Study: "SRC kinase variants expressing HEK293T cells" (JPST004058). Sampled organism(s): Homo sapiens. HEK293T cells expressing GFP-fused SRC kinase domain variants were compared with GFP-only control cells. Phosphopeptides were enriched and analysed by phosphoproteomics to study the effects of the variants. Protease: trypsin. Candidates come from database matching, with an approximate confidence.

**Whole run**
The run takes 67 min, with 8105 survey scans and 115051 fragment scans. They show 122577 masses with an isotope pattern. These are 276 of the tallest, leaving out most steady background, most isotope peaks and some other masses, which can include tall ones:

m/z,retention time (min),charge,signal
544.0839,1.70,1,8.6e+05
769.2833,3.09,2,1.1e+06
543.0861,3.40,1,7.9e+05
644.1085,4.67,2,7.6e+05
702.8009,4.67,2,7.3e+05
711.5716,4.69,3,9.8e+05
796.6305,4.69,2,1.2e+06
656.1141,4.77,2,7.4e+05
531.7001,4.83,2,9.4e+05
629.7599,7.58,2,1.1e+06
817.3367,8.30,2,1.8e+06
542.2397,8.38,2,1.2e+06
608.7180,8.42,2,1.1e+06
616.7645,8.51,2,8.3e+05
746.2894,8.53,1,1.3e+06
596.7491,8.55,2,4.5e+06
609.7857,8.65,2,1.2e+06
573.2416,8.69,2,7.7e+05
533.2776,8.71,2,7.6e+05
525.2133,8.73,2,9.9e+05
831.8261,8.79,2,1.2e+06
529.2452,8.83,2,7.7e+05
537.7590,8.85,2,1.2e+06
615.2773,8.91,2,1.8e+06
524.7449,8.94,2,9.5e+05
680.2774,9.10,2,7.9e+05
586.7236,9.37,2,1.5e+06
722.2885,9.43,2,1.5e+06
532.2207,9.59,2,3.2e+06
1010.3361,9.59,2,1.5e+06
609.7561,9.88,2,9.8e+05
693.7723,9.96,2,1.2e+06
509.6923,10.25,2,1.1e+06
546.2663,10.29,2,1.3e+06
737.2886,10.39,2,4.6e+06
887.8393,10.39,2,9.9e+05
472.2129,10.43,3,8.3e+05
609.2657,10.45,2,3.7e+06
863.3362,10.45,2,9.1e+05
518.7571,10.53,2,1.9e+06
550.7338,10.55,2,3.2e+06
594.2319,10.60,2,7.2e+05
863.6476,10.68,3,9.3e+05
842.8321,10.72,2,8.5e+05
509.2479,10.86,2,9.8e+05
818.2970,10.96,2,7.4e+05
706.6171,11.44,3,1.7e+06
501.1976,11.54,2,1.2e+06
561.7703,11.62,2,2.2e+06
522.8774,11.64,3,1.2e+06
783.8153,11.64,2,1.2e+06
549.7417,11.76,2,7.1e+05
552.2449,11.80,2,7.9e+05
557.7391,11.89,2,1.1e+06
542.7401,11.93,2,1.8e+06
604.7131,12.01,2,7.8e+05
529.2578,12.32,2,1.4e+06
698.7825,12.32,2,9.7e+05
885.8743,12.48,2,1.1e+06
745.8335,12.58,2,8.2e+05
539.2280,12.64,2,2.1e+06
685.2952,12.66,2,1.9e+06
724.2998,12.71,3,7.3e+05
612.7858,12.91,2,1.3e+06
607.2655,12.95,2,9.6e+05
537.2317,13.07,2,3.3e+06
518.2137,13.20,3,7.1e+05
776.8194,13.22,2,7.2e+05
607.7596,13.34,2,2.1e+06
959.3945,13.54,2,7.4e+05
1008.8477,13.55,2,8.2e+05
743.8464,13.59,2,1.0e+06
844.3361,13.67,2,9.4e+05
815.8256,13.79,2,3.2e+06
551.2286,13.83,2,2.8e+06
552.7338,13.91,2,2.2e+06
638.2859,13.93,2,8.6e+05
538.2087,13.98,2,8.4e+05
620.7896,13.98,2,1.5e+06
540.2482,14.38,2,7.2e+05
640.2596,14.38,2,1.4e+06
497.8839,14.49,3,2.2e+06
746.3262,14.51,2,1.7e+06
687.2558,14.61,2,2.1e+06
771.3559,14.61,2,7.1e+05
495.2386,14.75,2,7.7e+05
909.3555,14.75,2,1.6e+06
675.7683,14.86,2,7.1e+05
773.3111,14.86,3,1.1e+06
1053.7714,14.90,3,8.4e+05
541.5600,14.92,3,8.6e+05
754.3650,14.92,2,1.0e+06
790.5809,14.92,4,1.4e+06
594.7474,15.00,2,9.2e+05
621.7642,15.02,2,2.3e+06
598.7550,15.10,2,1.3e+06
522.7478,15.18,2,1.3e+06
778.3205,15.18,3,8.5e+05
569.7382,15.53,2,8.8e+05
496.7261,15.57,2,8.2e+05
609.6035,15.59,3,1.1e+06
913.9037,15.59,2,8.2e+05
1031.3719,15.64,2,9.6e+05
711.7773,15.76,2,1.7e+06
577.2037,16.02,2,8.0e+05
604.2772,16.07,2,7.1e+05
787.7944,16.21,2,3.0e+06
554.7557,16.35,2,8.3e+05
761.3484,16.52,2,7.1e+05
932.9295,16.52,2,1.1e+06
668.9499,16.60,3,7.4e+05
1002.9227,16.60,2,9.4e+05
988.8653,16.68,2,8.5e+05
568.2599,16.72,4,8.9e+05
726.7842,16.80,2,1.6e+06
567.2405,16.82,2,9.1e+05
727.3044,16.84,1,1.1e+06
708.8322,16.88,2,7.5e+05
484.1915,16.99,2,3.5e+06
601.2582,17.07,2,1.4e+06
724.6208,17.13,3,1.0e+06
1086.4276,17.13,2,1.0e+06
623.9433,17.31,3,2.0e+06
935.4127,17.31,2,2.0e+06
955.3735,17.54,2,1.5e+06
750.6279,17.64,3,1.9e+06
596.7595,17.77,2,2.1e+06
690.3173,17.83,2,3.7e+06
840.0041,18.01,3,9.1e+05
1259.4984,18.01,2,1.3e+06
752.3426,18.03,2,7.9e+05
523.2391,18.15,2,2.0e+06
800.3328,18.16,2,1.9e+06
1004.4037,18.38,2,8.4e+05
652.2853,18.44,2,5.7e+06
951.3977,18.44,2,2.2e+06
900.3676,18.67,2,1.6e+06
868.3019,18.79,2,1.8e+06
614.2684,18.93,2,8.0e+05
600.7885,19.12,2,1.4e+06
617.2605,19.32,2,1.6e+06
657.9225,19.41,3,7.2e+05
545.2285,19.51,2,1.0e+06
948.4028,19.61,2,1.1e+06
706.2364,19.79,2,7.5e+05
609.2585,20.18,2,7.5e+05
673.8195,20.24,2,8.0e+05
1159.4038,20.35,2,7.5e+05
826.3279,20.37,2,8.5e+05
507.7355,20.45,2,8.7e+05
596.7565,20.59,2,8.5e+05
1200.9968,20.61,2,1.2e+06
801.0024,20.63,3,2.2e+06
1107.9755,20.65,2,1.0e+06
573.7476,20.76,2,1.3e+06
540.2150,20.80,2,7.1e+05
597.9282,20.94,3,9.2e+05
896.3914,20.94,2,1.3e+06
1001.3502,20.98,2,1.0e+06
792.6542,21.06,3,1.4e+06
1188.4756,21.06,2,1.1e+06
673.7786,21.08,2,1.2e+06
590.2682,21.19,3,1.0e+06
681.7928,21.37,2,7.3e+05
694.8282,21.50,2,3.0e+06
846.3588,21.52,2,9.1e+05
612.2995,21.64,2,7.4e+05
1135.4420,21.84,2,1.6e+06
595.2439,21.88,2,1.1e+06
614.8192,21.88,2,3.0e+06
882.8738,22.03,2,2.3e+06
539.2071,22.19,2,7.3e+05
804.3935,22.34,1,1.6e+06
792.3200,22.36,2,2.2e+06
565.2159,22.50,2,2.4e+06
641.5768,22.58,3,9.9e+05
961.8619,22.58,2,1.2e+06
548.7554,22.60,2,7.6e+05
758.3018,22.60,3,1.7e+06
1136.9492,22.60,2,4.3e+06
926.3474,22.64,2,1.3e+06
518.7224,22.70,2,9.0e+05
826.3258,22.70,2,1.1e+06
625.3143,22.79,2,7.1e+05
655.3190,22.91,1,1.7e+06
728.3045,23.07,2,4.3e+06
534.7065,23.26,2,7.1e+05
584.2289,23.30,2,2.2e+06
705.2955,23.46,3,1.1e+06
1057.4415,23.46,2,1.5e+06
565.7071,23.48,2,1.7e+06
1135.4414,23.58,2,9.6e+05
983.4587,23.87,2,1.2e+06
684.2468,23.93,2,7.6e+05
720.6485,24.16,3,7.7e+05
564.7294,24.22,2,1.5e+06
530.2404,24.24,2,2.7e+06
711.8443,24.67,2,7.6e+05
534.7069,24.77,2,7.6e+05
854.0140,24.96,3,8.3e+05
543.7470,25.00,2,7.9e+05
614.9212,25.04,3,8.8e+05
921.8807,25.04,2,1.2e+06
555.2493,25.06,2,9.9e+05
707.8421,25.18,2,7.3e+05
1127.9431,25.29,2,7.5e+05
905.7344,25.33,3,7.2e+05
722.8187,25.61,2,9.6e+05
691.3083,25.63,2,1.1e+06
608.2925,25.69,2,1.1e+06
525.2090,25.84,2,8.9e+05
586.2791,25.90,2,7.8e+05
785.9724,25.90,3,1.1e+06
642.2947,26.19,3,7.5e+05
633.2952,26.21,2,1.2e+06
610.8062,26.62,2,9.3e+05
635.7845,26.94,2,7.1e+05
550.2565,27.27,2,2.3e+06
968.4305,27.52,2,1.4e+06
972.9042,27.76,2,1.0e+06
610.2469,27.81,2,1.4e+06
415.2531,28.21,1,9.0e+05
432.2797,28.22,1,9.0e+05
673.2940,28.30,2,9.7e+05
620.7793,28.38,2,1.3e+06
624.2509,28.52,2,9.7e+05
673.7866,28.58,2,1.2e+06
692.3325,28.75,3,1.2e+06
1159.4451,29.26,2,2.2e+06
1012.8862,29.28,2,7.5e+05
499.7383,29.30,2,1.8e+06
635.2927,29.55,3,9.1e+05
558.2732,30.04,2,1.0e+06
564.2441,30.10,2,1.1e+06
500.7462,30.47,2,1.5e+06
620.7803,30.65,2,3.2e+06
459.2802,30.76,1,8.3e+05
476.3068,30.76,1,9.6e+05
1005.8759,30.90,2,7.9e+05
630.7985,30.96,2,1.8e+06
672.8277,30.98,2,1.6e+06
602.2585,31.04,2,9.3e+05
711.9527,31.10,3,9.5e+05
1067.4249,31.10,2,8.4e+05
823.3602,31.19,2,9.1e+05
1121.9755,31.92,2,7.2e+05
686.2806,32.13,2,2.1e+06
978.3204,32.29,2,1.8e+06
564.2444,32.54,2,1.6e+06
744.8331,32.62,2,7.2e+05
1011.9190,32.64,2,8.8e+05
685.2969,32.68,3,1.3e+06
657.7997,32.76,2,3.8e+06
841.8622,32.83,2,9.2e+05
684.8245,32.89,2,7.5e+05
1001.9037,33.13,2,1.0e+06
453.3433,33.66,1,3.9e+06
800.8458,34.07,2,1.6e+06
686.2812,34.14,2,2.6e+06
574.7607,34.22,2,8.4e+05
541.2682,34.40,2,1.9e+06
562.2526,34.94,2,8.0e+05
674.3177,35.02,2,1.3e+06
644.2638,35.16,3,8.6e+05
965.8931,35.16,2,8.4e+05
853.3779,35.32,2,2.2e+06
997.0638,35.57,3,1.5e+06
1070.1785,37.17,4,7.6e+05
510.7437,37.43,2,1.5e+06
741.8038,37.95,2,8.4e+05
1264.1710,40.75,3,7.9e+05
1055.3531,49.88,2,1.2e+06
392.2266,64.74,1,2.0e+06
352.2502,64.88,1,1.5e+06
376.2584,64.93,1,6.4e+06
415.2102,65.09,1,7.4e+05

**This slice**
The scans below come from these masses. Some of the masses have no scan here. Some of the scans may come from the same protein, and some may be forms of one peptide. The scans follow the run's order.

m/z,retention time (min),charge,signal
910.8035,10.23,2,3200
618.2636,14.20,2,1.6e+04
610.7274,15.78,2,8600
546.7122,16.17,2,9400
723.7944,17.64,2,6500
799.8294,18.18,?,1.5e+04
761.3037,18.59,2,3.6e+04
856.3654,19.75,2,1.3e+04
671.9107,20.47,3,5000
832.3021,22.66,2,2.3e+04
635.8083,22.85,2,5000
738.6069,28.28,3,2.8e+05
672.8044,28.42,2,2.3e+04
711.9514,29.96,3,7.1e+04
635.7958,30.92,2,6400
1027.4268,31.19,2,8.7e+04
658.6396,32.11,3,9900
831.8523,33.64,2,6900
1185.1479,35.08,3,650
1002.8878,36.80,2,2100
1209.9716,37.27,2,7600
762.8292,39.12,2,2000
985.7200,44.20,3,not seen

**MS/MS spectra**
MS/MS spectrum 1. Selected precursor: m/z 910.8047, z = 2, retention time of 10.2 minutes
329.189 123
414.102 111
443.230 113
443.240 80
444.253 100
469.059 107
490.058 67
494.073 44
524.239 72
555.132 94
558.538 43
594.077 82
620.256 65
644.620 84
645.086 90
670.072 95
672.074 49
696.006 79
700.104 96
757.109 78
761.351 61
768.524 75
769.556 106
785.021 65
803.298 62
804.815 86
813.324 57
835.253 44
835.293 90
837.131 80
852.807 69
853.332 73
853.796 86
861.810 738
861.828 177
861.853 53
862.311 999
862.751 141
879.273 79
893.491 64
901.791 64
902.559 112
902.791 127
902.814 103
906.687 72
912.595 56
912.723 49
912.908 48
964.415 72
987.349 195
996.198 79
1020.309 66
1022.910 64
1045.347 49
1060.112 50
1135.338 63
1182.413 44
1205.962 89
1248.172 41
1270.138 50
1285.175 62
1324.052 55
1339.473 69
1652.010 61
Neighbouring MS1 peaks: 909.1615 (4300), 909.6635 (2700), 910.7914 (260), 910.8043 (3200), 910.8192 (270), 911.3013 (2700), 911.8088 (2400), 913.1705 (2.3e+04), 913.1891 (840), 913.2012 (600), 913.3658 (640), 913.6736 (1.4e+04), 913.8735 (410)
Fragment matches: 329.189 y3 +PGR | 443.240 y4 +N | 987.349 y8 | 1020.309 b9 | 1135.338 b10 +D | 861.810 prec-H3PO4^2 | 901.791 prec-H2O^2 | 862.311 prec-H3PO4^2 isotope
Assignment: KAS(+79.97)GS(+79.97)ENEGDY(+79.97)NPGR
Conf.: 0.50
Alternatives: other (confidence 0.50)

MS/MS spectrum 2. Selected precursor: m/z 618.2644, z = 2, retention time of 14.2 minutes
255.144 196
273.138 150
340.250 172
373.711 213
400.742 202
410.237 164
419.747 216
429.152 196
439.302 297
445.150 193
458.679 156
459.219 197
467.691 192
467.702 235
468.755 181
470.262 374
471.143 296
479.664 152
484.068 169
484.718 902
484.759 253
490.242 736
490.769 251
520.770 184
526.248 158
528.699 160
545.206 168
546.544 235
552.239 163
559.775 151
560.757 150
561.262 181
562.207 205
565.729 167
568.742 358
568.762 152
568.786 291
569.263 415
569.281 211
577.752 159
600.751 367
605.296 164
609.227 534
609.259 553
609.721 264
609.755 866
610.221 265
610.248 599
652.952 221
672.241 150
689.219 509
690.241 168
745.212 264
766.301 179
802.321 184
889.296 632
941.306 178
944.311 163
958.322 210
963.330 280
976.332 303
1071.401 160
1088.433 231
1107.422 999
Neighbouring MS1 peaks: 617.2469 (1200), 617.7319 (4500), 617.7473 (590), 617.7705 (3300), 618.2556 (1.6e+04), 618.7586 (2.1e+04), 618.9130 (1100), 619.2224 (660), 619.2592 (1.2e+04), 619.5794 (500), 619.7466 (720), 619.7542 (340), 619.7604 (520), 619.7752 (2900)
Fragment matches: 1107.422 y9 | 689.219 b5 | 889.296 b7 +AE | 445.150 b7^2 | 976.332 b8 +S | 545.206 b9^2 +L | 958.322 b8-H2O | 479.664 b8-H2O^2 | 1071.401 b9-H2O | 569.281 prec-H3PO4^2 | 609.259 prec-H2O^2 | 609.755 prec-NH3^2
Assignment: KSY(+79.97)DDAESLK
Conf.: 0.99

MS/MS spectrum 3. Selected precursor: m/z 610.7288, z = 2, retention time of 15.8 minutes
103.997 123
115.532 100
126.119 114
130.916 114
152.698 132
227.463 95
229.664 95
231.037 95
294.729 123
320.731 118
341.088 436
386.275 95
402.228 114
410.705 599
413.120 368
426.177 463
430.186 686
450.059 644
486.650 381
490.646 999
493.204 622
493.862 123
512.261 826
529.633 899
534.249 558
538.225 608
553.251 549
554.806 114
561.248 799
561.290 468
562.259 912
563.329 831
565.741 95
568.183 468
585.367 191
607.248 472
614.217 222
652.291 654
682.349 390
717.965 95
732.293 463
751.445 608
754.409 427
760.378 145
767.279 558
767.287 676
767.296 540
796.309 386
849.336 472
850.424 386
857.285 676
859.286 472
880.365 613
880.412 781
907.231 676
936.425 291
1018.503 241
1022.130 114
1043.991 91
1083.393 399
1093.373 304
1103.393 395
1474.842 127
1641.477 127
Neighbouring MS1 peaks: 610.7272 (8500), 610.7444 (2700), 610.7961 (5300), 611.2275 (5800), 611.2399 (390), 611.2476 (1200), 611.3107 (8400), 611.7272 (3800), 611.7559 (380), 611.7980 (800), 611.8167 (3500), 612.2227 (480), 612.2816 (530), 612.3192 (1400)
Fragment matches: 493.204 y4 | 607.248 y5 +N | 767.279 y6 +C(+57.02) | 880.365 y7 +I | 341.088 b2 +PY(+79.97) | 857.285 b6 | 426.177 a3
Assignment: PY(+79.97)IC(+57.02)NEC(+57.02)GK
Conf.: 0.95
Alternatives: PY(+79.97)LC(+57.02)NEC(+57.02)GK (confidence 0.05)
Mass alone cannot separate the I and L versions.

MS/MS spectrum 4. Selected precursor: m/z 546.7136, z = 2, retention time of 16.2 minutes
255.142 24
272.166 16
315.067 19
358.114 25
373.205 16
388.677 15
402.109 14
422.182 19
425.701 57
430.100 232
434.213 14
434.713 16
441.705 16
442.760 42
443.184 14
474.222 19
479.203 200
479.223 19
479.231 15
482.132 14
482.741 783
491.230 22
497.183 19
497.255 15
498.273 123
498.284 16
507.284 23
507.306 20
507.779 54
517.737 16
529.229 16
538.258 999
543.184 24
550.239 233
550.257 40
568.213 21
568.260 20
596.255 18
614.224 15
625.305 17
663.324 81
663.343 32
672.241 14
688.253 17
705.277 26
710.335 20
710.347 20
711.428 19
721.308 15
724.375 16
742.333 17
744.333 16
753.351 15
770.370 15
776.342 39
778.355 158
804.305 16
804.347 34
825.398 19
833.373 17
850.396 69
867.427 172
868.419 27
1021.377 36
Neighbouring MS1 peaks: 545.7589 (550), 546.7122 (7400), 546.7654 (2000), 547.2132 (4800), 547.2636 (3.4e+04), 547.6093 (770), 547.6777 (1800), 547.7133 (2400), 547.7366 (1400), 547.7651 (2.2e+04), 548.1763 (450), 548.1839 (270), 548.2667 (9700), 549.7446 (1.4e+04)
Fragment matches: 422.182 y3 +SC(+57.02)R | 479.203 y4 +G | 550.239 y5 +A | 663.324 y6 +L | 778.355 y7 +D | 1021.377 y8 +Y(+79.97) | 430.100 b3 +AY(+79.97)D | 543.184 b4 +L | 614.224 b5 +A | 402.109 a3
Assignment: AY(+79.97)DLAGSC(+57.02)R
Conf.: 0.99

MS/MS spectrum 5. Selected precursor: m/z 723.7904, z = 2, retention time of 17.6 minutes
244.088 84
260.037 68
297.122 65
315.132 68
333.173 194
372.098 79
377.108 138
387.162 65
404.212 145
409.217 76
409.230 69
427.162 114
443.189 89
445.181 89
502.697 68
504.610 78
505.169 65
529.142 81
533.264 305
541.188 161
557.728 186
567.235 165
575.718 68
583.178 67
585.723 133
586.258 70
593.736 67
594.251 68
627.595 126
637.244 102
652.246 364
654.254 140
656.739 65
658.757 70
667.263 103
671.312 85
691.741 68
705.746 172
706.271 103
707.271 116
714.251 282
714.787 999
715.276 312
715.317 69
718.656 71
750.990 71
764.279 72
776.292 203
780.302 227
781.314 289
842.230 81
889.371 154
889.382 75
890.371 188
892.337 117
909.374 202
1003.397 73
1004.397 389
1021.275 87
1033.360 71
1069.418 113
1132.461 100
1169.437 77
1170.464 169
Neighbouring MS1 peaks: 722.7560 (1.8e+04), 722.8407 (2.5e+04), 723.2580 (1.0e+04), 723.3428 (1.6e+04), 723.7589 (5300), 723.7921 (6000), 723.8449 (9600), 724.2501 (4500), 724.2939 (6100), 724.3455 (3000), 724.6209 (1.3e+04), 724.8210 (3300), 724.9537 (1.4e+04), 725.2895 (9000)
Fragment matches: 333.173 y3 +GEK | 404.212 y4 +A | 533.264 y5 +E | 776.292 y6 +Y(+79.97) | 889.371 y7 +L | 445.181 y7^2 | 1004.397 y8 +D | 502.697 y8^2 | 1132.461 y9 +Q | 244.088 b2 +QD | 315.132 b3 +A | 443.189 b4 +Q | 671.312 b6 +DL | 557.728 y9-H2O^2 | 593.736 y10-NH3^2 | 297.122 b3-H2O | 541.188 b5-NH3 | 714.787 prec-H2O^2 | 715.276 prec-NH3^2
Assignment: QDAQDLY(+79.97)EAGEK
Conf.: 0.99

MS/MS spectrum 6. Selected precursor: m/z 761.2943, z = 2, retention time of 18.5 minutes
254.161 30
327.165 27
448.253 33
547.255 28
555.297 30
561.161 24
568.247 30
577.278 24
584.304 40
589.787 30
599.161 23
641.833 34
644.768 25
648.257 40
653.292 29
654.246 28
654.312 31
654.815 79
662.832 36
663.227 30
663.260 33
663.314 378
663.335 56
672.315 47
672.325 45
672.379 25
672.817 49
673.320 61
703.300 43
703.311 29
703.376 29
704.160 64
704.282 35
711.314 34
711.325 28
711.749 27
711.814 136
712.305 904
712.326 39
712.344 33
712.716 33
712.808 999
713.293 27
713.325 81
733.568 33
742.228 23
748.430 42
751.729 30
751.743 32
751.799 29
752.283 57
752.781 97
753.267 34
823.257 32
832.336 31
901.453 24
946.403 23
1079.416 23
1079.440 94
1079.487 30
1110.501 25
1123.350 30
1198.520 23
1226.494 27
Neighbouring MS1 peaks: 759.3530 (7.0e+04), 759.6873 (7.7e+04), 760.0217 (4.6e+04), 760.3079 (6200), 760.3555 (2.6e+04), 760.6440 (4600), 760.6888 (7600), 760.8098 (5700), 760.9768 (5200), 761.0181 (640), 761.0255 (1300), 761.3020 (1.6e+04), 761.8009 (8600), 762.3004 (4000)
Fragment matches: 1123.350 y8 | 1079.440 b8 | 742.228 y6-H3PO4 | 648.257 y10-H3PO4^2 | 832.336 b6-NH3 | 946.403 b7-H2O | 1110.501 b9-H3PO4 | 712.305 prec-H3PO4^2 | 752.283 prec-H2O^2 | 752.781 prec-NH3^2
Assignment: KRNPWS(+79.97)DDES(+79.97)K
Conf.: 0.99

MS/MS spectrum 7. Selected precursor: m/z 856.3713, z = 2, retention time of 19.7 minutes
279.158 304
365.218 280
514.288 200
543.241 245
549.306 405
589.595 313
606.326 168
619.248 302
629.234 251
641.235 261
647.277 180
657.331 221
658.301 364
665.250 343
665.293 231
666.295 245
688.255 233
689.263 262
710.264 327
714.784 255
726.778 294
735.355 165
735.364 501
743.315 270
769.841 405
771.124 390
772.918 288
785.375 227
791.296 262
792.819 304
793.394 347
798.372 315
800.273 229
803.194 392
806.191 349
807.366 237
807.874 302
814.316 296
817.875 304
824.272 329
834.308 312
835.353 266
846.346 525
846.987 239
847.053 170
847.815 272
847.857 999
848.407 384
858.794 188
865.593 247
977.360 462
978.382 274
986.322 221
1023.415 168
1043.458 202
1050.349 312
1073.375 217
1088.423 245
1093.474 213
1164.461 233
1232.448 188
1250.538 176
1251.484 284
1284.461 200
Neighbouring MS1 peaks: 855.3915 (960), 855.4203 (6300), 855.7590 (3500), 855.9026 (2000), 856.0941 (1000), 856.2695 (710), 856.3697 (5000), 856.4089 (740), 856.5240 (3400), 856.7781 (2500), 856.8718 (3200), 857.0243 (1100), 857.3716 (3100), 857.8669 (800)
Fragment matches: 619.248 y5 | 791.296 y7 +GD | 977.360 y9 +GE | 549.306 b5 | 606.326 b6 +G | 735.364 b7 +E | 1093.474 b11 | 1232.448 y12-H2O | 710.264 y14-NH3^2 | 807.366 prec-H3PO4^2 | 847.857 prec-NH3^2 | 807.874 prec-H3PO4^2 isotope
Assignment: KFSVSGEGEGDATY(+79.97)GK
Conf.: 0.40
Alternatives: other (confidence 0.60)

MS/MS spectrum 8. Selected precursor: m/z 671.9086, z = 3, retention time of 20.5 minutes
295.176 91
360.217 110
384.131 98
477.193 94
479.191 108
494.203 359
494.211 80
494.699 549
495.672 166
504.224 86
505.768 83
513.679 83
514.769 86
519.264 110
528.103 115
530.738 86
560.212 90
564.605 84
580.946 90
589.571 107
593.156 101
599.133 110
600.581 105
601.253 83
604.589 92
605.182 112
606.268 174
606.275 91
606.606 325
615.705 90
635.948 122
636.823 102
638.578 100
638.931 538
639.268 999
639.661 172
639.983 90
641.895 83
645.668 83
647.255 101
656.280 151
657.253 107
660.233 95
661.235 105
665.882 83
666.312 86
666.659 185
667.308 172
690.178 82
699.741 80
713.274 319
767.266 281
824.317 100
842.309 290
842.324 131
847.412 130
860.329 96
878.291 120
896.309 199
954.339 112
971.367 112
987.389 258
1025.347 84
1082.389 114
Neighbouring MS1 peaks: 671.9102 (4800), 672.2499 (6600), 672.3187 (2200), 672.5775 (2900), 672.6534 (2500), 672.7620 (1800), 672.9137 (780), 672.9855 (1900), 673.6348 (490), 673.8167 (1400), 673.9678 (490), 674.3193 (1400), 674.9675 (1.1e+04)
Fragment matches: 767.266 y5 | 896.309 y6 +E | 1025.347 y7 +E | 860.329 b8 | 878.291 y6-H2O | 713.274 b7-H2O | 971.367 b9-H2O
Assignment: EDDGKGEEEEEDY(+79.97)FDK
Conf.: 0.90

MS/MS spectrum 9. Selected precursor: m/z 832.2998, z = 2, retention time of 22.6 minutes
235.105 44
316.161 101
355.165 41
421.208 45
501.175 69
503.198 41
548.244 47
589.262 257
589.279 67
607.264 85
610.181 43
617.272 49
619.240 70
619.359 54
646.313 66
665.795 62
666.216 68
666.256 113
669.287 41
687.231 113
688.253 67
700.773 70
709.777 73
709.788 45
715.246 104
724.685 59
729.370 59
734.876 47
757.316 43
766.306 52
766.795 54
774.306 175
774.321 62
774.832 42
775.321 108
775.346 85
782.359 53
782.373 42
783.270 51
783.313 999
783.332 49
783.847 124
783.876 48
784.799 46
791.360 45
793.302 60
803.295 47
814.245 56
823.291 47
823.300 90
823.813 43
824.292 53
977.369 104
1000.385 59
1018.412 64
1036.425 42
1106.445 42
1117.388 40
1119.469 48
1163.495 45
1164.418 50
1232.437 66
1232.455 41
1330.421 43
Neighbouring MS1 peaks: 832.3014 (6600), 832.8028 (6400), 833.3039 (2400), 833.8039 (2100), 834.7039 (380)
Fragment matches: 619.240 y5 | 977.369 y9 | 1330.421 y12 +S(+79.97)GE | 715.246 y13^2 +V | 235.105 b2 +FS | 501.175 b4 +VS(+79.97) | 687.231 b6 +GE | 1232.455 y12-H3PO4 | 666.256 y13-H3PO4^2 | 709.777 y14-H3PO4^2 | 316.161 b3-H2O | 589.262 b6-H3PO4 | 775.321 b8-H3PO4 | 1018.412 b11-H3PO4 | 1119.469 b12-H3PO4 | 783.313 prec-H3PO4^2 | 823.291 prec-H2O^2
Assignment: FSVS(+79.97)GEGEGDATY(+79.97)GK
Conf.: 0.75
Alternatives: FSVSGEGEGDAT(+79.97)Y(+79.97)GK (confidence 0.10); FSVS(+79.97)GEGEGDAT(+79.97)YGK (confidence 0.10)
Localization is not certain.

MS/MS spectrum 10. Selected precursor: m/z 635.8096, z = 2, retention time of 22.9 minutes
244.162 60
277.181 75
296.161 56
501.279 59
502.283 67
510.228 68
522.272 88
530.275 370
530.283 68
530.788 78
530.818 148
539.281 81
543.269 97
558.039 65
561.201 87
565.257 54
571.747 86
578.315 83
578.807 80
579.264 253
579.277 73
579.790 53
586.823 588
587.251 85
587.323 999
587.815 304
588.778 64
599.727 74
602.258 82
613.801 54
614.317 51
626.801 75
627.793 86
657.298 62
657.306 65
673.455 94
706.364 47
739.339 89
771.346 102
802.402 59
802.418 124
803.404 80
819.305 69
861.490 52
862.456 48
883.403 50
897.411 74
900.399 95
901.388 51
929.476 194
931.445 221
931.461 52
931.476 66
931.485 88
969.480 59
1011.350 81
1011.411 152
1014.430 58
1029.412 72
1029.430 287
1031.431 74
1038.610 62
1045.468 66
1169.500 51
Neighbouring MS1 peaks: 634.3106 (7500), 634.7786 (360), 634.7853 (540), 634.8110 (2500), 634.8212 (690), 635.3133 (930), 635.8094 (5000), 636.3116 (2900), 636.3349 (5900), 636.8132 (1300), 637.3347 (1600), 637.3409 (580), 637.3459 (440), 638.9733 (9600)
Fragment matches: 244.162 y2 +PK | 510.228 y4 +VS(+79.97) | 657.298 y5 +F | 771.346 y6 +N | 900.399 y7 +E | 1029.430 y8 +E | 579.264 y9^2 +K | 614.317 b5 | 802.402 y7-H3PO4 | 931.445 y8-H3PO4 | 1011.411 y8-H2O | 530.275 y9-H3PO4^2 | 929.476 b8-H3PO4 | 586.823 prec-H3PO4^2 | 626.801 prec-H2O^2
Assignment: IKEENFVS(+79.97)PK
Conf.: 0.99

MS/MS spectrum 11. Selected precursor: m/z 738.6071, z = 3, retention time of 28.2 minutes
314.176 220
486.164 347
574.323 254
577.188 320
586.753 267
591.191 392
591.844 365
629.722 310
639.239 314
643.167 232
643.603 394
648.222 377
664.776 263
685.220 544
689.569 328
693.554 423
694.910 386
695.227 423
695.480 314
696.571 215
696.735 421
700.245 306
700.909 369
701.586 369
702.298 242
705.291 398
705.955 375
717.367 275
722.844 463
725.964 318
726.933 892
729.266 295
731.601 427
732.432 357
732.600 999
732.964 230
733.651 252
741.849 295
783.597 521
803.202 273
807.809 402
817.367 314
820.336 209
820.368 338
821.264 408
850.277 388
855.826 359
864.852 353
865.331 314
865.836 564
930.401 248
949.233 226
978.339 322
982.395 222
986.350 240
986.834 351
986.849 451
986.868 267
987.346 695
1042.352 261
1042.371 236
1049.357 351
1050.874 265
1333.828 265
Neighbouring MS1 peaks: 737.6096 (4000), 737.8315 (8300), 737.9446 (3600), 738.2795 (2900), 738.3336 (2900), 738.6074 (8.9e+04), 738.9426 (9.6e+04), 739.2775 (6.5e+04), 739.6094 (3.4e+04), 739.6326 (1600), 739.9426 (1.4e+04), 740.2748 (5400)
Fragment matches: 820.336 y6 | 807.809 y12^2 | 986.350 y14^2 +Y(+79.97)N | 1050.874 y15^2 +E | 486.164 b3 +LEY(+79.97) | 591.191 b8^2 | 648.222 b9^2 +N | 855.826 y13-H2O^2 | 1042.352 y15-NH3^2 | 705.955 prec-H3PO4^3 | 732.600 prec-H2O^3 | 986.849 y14^2 isotope | 987.346 y14^2 2nd isotope
Assignment: LEY(+79.97)NY(+79.97)NSHNVY(+79.97)IMADK
Conf.: 0.65
Alternatives: other (confidence 0.35)

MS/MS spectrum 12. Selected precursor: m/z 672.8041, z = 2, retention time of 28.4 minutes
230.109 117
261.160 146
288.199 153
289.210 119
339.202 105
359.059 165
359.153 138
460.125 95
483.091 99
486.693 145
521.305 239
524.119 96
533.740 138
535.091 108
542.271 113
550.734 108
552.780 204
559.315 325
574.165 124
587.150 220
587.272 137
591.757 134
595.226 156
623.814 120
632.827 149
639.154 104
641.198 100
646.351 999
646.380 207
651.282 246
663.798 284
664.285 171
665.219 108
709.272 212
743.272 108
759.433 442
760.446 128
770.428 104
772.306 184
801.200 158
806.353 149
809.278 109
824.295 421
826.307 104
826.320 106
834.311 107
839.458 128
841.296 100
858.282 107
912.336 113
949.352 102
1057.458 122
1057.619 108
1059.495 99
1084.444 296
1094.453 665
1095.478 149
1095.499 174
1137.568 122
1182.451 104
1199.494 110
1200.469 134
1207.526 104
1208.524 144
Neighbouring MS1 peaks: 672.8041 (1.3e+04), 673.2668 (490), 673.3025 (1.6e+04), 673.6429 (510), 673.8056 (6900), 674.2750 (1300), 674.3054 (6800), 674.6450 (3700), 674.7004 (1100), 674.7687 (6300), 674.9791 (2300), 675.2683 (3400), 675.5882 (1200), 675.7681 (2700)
Fragment matches: 261.160 y2 +NK | 521.305 y4 +FI | 1094.453 y8 | 1207.526 y9 +L | 595.226 b4 | 709.272 b5 +N | 824.295 b6 +D | 1084.444 b8 +FI | 623.814 prec-H3PO4^2 | 663.798 prec-H2O^2 | 664.285 prec-NH3^2 | 1208.524 y9 isotope
Assignment: HLTY(+79.97)NDFINK
Conf.: 0.99

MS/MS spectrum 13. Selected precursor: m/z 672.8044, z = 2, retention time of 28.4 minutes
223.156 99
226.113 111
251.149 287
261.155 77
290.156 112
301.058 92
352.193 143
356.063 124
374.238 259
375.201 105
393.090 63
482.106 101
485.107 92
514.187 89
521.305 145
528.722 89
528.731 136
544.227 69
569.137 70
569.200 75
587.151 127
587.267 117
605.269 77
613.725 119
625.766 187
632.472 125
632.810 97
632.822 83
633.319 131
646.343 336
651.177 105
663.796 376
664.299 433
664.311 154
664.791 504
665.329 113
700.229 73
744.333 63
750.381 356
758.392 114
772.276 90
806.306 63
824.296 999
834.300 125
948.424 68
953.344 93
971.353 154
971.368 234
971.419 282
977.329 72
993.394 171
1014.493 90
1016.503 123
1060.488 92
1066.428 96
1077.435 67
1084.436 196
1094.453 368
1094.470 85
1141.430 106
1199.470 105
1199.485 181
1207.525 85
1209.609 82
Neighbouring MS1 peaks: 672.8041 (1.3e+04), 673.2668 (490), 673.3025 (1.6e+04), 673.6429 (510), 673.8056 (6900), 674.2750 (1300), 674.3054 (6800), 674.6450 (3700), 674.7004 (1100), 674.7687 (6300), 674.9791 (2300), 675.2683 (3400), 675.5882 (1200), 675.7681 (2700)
Same precursor as scan 12 and at about the same time. The peaks in common include that scan's b6, b8, y2, y4, y8 and y9.
Fragment matches: 261.155 y2 +NK | 374.238 y3 +I | 521.305 y4 +F | 750.381 y6 +ND | 993.394 y7 +Y(+79.97) | 1094.453 y8 +T | 1207.525 y9 +L | 251.149 b2 +HL | 352.193 b3 +T | 824.296 b6 +Y(+79.97)ND | 971.368 b7 +F | 1084.436 b8 +I | 1077.435 y8-NH3 | 953.344 b7-H2O | 1066.428 b8-H2O | 223.156 a2 | 663.796 prec-H2O^2 | 664.299 prec-NH3^2 | 375.201 int(FIN)
Assignment: HLTY(+79.97)NDFINK
Conf.: 0.99

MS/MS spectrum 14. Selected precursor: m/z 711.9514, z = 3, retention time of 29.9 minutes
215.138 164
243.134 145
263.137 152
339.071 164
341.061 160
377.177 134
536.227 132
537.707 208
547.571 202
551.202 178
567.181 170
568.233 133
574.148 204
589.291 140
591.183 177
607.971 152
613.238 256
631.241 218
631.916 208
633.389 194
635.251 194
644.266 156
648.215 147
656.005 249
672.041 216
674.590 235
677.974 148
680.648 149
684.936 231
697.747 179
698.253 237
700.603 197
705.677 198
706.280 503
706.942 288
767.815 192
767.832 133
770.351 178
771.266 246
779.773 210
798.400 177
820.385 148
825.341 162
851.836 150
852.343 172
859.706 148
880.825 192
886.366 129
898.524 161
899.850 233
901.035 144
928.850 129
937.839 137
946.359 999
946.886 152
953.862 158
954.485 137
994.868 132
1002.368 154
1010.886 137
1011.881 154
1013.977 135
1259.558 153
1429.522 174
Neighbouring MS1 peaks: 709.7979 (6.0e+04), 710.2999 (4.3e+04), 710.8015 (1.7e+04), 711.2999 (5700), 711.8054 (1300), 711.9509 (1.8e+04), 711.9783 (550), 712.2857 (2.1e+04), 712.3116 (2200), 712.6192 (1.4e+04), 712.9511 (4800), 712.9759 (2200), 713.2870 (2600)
Fragment matches: 589.291 y10^2 | 767.815 y12^2 +Y(+79.97)N | 946.359 y14^2 +Y(+79.97)N | 631.241 y14^3 | 1010.886 y15^2 +E | 243.134 b2 +LE | 591.183 b8^2 | 648.215 b9^2 +N | 697.747 b10^2 +V | 937.839 y14-NH3^2 | 1002.368 y15-NH3^2 | 215.138 a2 | 706.280 prec-NH3^3 | 698.253 b10^2 isotope
Assignment: LEY(+79.97)NY(+79.97)NSHNVYIMADK
Conf.: 0.85
Alternatives: other (confidence 0.15)

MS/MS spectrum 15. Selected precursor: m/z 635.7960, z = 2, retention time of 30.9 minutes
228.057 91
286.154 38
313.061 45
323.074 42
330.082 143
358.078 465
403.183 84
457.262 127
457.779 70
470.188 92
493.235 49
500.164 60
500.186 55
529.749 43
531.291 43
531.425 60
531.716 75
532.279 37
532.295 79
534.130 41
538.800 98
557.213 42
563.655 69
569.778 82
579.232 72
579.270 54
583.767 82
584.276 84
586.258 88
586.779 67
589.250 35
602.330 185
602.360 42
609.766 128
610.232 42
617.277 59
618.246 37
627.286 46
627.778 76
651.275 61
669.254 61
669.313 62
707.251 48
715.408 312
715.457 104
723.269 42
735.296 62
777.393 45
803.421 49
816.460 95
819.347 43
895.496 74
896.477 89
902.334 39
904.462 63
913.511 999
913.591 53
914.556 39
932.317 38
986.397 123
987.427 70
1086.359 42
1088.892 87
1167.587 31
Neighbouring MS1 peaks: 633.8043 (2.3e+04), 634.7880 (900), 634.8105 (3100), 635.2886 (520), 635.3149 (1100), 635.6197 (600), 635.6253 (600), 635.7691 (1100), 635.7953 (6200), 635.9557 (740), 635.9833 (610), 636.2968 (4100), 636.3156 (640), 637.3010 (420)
Fragment matches: 531.291 y4 | 602.330 y5 +A | 715.408 y6 +L | 816.460 y7 +T | 913.511 y8 +P | 457.262 y8^2 | 358.078 b2 +NY(+79.97) | 669.254 b5 +PTL | 286.154 y2-H2O | 895.496 y8-H2O | 896.477 y8-NH3 | 569.778 y9-H2O^2 | 723.269 b6-NH3 | 330.082 a2 | 627.286 prec-NH3^2
Assignment: NY(+79.97)PTLANIER
Conf.: 0.99

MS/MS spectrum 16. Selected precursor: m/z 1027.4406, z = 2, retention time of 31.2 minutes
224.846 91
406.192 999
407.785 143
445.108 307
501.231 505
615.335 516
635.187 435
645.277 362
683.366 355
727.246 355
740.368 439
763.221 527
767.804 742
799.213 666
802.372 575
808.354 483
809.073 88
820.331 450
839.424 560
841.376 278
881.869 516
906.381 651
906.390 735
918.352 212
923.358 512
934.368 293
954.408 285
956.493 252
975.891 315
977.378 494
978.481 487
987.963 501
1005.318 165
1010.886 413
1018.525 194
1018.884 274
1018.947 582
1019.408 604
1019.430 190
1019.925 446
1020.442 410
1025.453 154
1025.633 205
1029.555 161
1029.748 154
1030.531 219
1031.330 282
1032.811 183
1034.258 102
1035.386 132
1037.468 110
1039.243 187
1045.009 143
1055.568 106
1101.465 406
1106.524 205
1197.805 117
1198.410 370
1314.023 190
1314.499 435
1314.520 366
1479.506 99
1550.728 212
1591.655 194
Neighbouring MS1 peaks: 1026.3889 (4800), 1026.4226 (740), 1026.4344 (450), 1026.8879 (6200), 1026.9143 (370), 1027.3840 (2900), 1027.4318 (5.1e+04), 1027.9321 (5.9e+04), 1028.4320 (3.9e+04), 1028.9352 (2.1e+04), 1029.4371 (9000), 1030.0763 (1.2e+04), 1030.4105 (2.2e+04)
Fragment matches: 740.368 y6 | 906.381 y14^2 | 1314.520 b10
Assignment: LEYNY(+79.97)NSHNVYIMADK
Conf.: 0.45
Alternatives: LEYNYNS(+79.97)HNVYIMADK (confidence 0.35); LEY(+79.97)NYNSHNVYIMADK (confidence 0.10)
Localization is not certain.

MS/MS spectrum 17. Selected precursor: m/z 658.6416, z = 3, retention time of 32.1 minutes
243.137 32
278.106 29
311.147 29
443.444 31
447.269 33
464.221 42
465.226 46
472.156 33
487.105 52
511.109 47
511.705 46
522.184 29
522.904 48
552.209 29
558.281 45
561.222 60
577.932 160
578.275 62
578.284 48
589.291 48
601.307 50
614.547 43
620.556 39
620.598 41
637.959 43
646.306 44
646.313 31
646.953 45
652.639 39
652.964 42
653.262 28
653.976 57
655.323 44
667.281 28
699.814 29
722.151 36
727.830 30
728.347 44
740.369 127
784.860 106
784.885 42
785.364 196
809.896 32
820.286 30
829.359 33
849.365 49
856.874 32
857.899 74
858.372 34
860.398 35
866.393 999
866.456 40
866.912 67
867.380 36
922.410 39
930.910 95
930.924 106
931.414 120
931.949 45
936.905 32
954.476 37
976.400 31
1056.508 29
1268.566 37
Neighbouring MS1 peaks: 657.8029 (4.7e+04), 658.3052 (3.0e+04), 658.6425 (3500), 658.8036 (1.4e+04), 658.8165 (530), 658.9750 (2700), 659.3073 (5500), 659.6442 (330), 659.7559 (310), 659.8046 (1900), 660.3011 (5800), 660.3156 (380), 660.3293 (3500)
Relative to scan 14, this peptide measures about 159.93 Da lighter. Recurring here: scan 14's b2 and y10^2. Shifted by that mass, divided by the ion's charge: scan 14's y14^2 to 866.393, y14^3 to 577.932, y15^2 to 930.910.
Fragment matches: 464.221 y4 | 740.369 y6 +YI | 589.291 y10^2 | 646.306 y11^2 +N | 727.830 y12^2 +Y | 784.860 y13^2 +N | 866.393 y14^2 +Y | 577.932 y14^3 | 930.910 y15^2 +E | 243.137 b2 +LE | 856.874 b14^2 | 922.410 y15-NH3^2 | 652.639 prec-H2O^3 | 652.964 prec-NH3^3 | 785.364 y13^2 isotope | 931.414 y15^2 isotope
Assignment: LEYNYNSHNVYIMADK
Conf.: 0.99

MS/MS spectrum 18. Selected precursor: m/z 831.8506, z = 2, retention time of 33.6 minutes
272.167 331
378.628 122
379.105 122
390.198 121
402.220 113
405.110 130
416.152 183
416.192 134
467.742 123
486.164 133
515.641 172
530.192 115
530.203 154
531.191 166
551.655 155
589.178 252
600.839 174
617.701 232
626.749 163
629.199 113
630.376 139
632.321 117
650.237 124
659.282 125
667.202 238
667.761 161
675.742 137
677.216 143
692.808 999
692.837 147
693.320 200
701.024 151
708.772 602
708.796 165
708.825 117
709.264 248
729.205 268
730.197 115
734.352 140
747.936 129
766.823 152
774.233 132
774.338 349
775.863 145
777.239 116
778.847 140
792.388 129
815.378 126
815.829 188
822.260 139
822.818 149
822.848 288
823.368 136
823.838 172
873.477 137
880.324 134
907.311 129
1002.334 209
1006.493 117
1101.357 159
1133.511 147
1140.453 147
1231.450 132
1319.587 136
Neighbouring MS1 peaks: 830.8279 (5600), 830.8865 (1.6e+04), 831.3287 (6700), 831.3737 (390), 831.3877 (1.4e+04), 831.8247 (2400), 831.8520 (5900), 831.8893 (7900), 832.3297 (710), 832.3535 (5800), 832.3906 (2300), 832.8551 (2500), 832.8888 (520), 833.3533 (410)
Fragment matches: 272.167 y2 +PR | 1133.511 y8 | 692.808 y10^2 +HN | 774.338 y11^2 +Y | 416.152 b3 +DYH | 530.203 b4 +N | 1002.334 b7 +Y(+79.97)QT | 822.848 prec-H2O^2
Assignment: DYHNY(+79.97)QTLFEPR
Conf.: 0.98

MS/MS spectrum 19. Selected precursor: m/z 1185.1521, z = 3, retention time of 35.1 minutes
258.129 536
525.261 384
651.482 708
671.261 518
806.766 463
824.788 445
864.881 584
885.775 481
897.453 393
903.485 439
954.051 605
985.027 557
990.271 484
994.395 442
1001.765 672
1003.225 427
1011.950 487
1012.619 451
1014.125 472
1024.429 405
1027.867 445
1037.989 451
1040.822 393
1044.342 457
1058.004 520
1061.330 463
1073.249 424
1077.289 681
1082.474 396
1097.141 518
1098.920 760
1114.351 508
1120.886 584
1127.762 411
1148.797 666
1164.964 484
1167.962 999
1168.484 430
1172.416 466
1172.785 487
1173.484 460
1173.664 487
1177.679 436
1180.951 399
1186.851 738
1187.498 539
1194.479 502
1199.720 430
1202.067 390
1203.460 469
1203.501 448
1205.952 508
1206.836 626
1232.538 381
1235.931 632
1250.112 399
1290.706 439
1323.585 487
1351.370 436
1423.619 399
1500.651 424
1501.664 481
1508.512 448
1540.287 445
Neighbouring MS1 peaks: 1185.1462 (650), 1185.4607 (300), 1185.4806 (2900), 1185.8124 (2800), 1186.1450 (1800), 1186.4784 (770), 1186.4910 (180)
Fragment matches: 671.261 y6 | 1203.501 y11 | 1500.651 y14 +PTV | 1508.512 b12 | 1172.416 b9-NH3 | 1501.664 y14 isotope
Assignment: TEDSIRDY(+79.97)EDGM(+15.99)EVDTTPTVAGQFEDADVDH
Conf.: 0.40
Alternatives: T(+79.97)EDSIRDYEDGM(+15.99)EVDTTPTVAGQFEDADVDH (confidence 0.15); TEDS(+79.97)IRDYEDGM(+15.99)EVDTTPTVAGQFEDADVDH (confidence 0.05); other (confidence 0.40)
Localization is not certain.

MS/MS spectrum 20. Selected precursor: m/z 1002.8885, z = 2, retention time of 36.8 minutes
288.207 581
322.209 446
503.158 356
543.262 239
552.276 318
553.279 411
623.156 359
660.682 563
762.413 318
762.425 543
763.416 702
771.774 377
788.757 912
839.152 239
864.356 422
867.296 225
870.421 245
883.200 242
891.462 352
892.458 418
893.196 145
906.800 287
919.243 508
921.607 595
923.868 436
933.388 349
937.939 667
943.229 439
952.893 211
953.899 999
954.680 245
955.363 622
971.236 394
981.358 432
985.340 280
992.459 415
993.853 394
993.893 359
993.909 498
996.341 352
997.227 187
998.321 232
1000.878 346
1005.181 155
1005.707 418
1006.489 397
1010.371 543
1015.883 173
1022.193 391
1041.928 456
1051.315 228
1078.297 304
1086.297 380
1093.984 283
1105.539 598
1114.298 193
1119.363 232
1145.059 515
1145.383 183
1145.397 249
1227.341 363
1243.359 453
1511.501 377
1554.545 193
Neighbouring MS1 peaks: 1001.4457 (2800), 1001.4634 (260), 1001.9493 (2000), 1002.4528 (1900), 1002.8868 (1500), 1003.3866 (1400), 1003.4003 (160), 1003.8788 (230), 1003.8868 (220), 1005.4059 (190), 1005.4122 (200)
Fragment matches: 552.276 y4 | 762.413 y6 +PI | 891.462 y7 +E | 1105.539 y9 +DV | 553.279 y9^2 | 503.158 b4 | 1114.298 b9 | 1243.359 b10 +E | 1554.545 b13 +PIT | 997.227 b8-H2O | 1145.383 b10-H3PO4 | 953.899 prec-H3PO4^2 | 993.893 prec-H2O^2
Assignment: EEEDS(+79.97)DDDVEPITEFR
Conf.: 0.60
Alternatives: other (confidence 0.40)

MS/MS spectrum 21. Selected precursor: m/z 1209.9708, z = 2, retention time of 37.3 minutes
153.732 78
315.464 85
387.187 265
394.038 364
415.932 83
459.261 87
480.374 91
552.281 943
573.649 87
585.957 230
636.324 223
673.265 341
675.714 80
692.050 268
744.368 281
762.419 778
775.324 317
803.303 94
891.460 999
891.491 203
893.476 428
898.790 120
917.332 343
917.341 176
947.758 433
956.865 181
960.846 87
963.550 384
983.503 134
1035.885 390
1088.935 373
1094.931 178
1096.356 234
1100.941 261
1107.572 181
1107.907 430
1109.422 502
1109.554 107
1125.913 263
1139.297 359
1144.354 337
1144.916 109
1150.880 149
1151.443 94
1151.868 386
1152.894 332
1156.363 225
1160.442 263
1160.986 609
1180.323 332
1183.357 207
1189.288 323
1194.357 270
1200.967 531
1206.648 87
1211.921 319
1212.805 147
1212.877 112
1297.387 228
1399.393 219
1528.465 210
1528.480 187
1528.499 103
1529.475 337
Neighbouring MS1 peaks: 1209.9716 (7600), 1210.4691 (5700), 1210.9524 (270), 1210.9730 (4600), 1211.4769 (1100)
Fragment matches: 552.281 y4 | 762.419 y6 +PI | 891.460 y7 +E | 1160.442 y19^2 | 673.265 b6 | 917.341 b8 +ED | 1528.480 b13 | 1151.443 y19-H2O^2 | 1160.986 prec-H3PO4^2 | 1200.967 prec-H2O^2 | 1529.475 b13 isotope
Assignment: VADEEEEDS(+79.97)DDDVEPITEFR
Conf.: 0.65
Alternatives: other (confidence 0.35)

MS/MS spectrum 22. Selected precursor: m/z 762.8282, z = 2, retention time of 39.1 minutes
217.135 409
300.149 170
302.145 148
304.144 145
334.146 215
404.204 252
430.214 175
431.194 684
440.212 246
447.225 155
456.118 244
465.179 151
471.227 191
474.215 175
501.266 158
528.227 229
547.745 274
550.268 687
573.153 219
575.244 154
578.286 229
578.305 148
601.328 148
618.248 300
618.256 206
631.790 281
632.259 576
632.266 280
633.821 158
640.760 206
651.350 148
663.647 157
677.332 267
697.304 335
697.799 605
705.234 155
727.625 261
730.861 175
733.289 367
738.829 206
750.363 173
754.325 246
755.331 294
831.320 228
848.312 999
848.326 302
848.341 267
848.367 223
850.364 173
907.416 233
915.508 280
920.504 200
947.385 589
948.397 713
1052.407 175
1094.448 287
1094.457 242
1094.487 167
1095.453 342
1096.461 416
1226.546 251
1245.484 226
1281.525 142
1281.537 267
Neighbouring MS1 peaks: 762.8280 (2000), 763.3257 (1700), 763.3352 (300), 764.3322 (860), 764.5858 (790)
Fragment matches: 618.256 y4 | 733.289 y5 +D | 848.312 y6 +D | 947.385 y7 +V | 1094.457 y8 +F | 640.760 y10^2 +GE | 697.304 y11^2 +L | 431.194 b4 | 677.332 b6 +FV | 217.135 a2 | 447.225 int(LGEF) | 573.153 int(VDDY(+79.97))
Assignment: MLGEFVDDY(+79.97)TVR
Conf.: 0.99

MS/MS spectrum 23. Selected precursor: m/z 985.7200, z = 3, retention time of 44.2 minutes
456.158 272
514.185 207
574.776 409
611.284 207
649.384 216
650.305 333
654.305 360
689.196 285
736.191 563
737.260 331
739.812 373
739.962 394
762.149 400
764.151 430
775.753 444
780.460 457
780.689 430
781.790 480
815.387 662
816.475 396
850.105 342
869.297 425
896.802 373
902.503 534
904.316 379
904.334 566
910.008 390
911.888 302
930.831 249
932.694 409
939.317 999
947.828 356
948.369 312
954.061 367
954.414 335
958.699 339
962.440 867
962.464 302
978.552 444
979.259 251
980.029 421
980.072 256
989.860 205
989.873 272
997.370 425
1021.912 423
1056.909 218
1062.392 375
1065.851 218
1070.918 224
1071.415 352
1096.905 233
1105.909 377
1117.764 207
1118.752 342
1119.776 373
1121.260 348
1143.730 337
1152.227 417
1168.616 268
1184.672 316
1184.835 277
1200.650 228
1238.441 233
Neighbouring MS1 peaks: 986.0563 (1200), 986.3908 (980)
Fragment matches: 962.440 y8 | 574.776 y10^2 +SV | 904.316 b16^2 | 947.828 b17^2 +S | 997.370 b18^2 +V | 1070.918 b19^2 +F | 939.317 b17-NH3^2 | 948.369 b18-H3PO4^2 | 1021.912 b19-H3PO4^2 | 1062.392 b19-NH3^2 | 1105.909 b20-NH3^2 | 1071.415 b19^2 isotope
Assignment: S(+79.97)EDDSAKFDSNEEDSASVFSPS(+79.97)FGLK
Conf.: 0.20
Alternatives: S(+79.97)EDDSAKFDSNEEDSASVFS(+79.97)PSFGLK (confidence 0.10); SEDDSAKFDSNEEDS(+79.97)ASVFSPS(+79.97)FGLK (confidence 0.05); other (confidence 0.65)
Localization is not certain.

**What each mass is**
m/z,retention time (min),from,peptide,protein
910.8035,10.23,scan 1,KAS(+79.97)GS(+79.97)ENEGDY(+79.97)NPGR (uncertain),"TOP2B, if the peptide is right"
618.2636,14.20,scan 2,KSY(+79.97)DDAESLK,TOP2B
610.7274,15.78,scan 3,PY(+79.97)IC(+57.02)NEC(+57.02)GK,ZNF629 (or a close relative)
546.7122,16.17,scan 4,AY(+79.97)DLAGSC(+57.02)R,TOP2B
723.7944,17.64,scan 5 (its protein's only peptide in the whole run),QDAQDLY(+79.97)EAGEK,ANXA4 (rests on one peptide)
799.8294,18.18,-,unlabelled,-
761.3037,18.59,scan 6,KRNPWS(+79.97)DDES(+79.97)K,TOP2B
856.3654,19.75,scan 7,KFSVSGEGEGDATY(+79.97)GK (only a guess),"GFP, if the peptide is right"
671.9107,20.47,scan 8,EDDGKGEEEEEDY(+79.97)FDK,ZNF106
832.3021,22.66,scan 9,FSVS(+79.97)GEGEGDATY(+79.97)GK (site uncertain),GFP
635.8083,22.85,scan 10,IKEENFVS(+79.97)PK,IGF2BP3
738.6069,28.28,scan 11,LEY(+79.97)NY(+79.97)NSHNVY(+79.97)IMADK (uncertain),"GFP, if the peptide is right"
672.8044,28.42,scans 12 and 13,HLTY(+79.97)NDFINK,TOP2B
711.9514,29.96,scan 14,LEY(+79.97)NY(+79.97)NSHNVYIMADK,GFP
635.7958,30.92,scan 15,NY(+79.97)PTLANIER,NUFIP1
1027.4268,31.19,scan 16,LEYNY(+79.97)NSHNVYIMADK (site uncertain),GFP
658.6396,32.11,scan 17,LEYNYNSHNVYIMADK,GFP
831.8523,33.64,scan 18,DYHNY(+79.97)QTLFEPR,NUFIP1
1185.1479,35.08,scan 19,TEDSIRDY(+79.97)EDGM(+15.99)EVDTTPTVAGQFEDADVDH (only a guess),"CLNS1A, if the peptide is right"
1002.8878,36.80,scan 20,EEEDS(+79.97)DDDVEPITEFR (uncertain),"CLNS1A, if the peptide is right"
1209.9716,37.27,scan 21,VADEEEEDS(+79.97)DDDVEPITEFR (uncertain),"CLNS1A, if the peptide is right"
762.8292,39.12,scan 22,MLGEFVDDY(+79.97)TVR,PSMD14
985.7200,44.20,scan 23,S(+79.97)EDDSAKFDSNEEDSASVFSPS(+79.97)FGLK (only a guess),"TOP2B, if the peptide is right"

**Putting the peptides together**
- Scans 2, 4, 6, 12 and 13: 4 peptides of DNA topoisomerase 2-beta (TOP2B, Q02880). These scans cover residues 264-272, 541-550, 713-722 and 1331-1341 of its 1626 residues. Scans 1 and 23 may belong here too.
- Scans 9, 14, 16 and 17: 2 peptides of Green fluorescent protein (GFP, P42212, Aequorea victoria). These scans cover residues 27-41 and 141-156 of its 238 residues. Scans 7 and 11 may belong here too.
- Scans 15 and 18: 2 peptides of FMR1-interacting protein NUFIP1 (NUFIP1, Q9UHK0). These scans cover residues 246-255 and 437-448 of its 495 residues.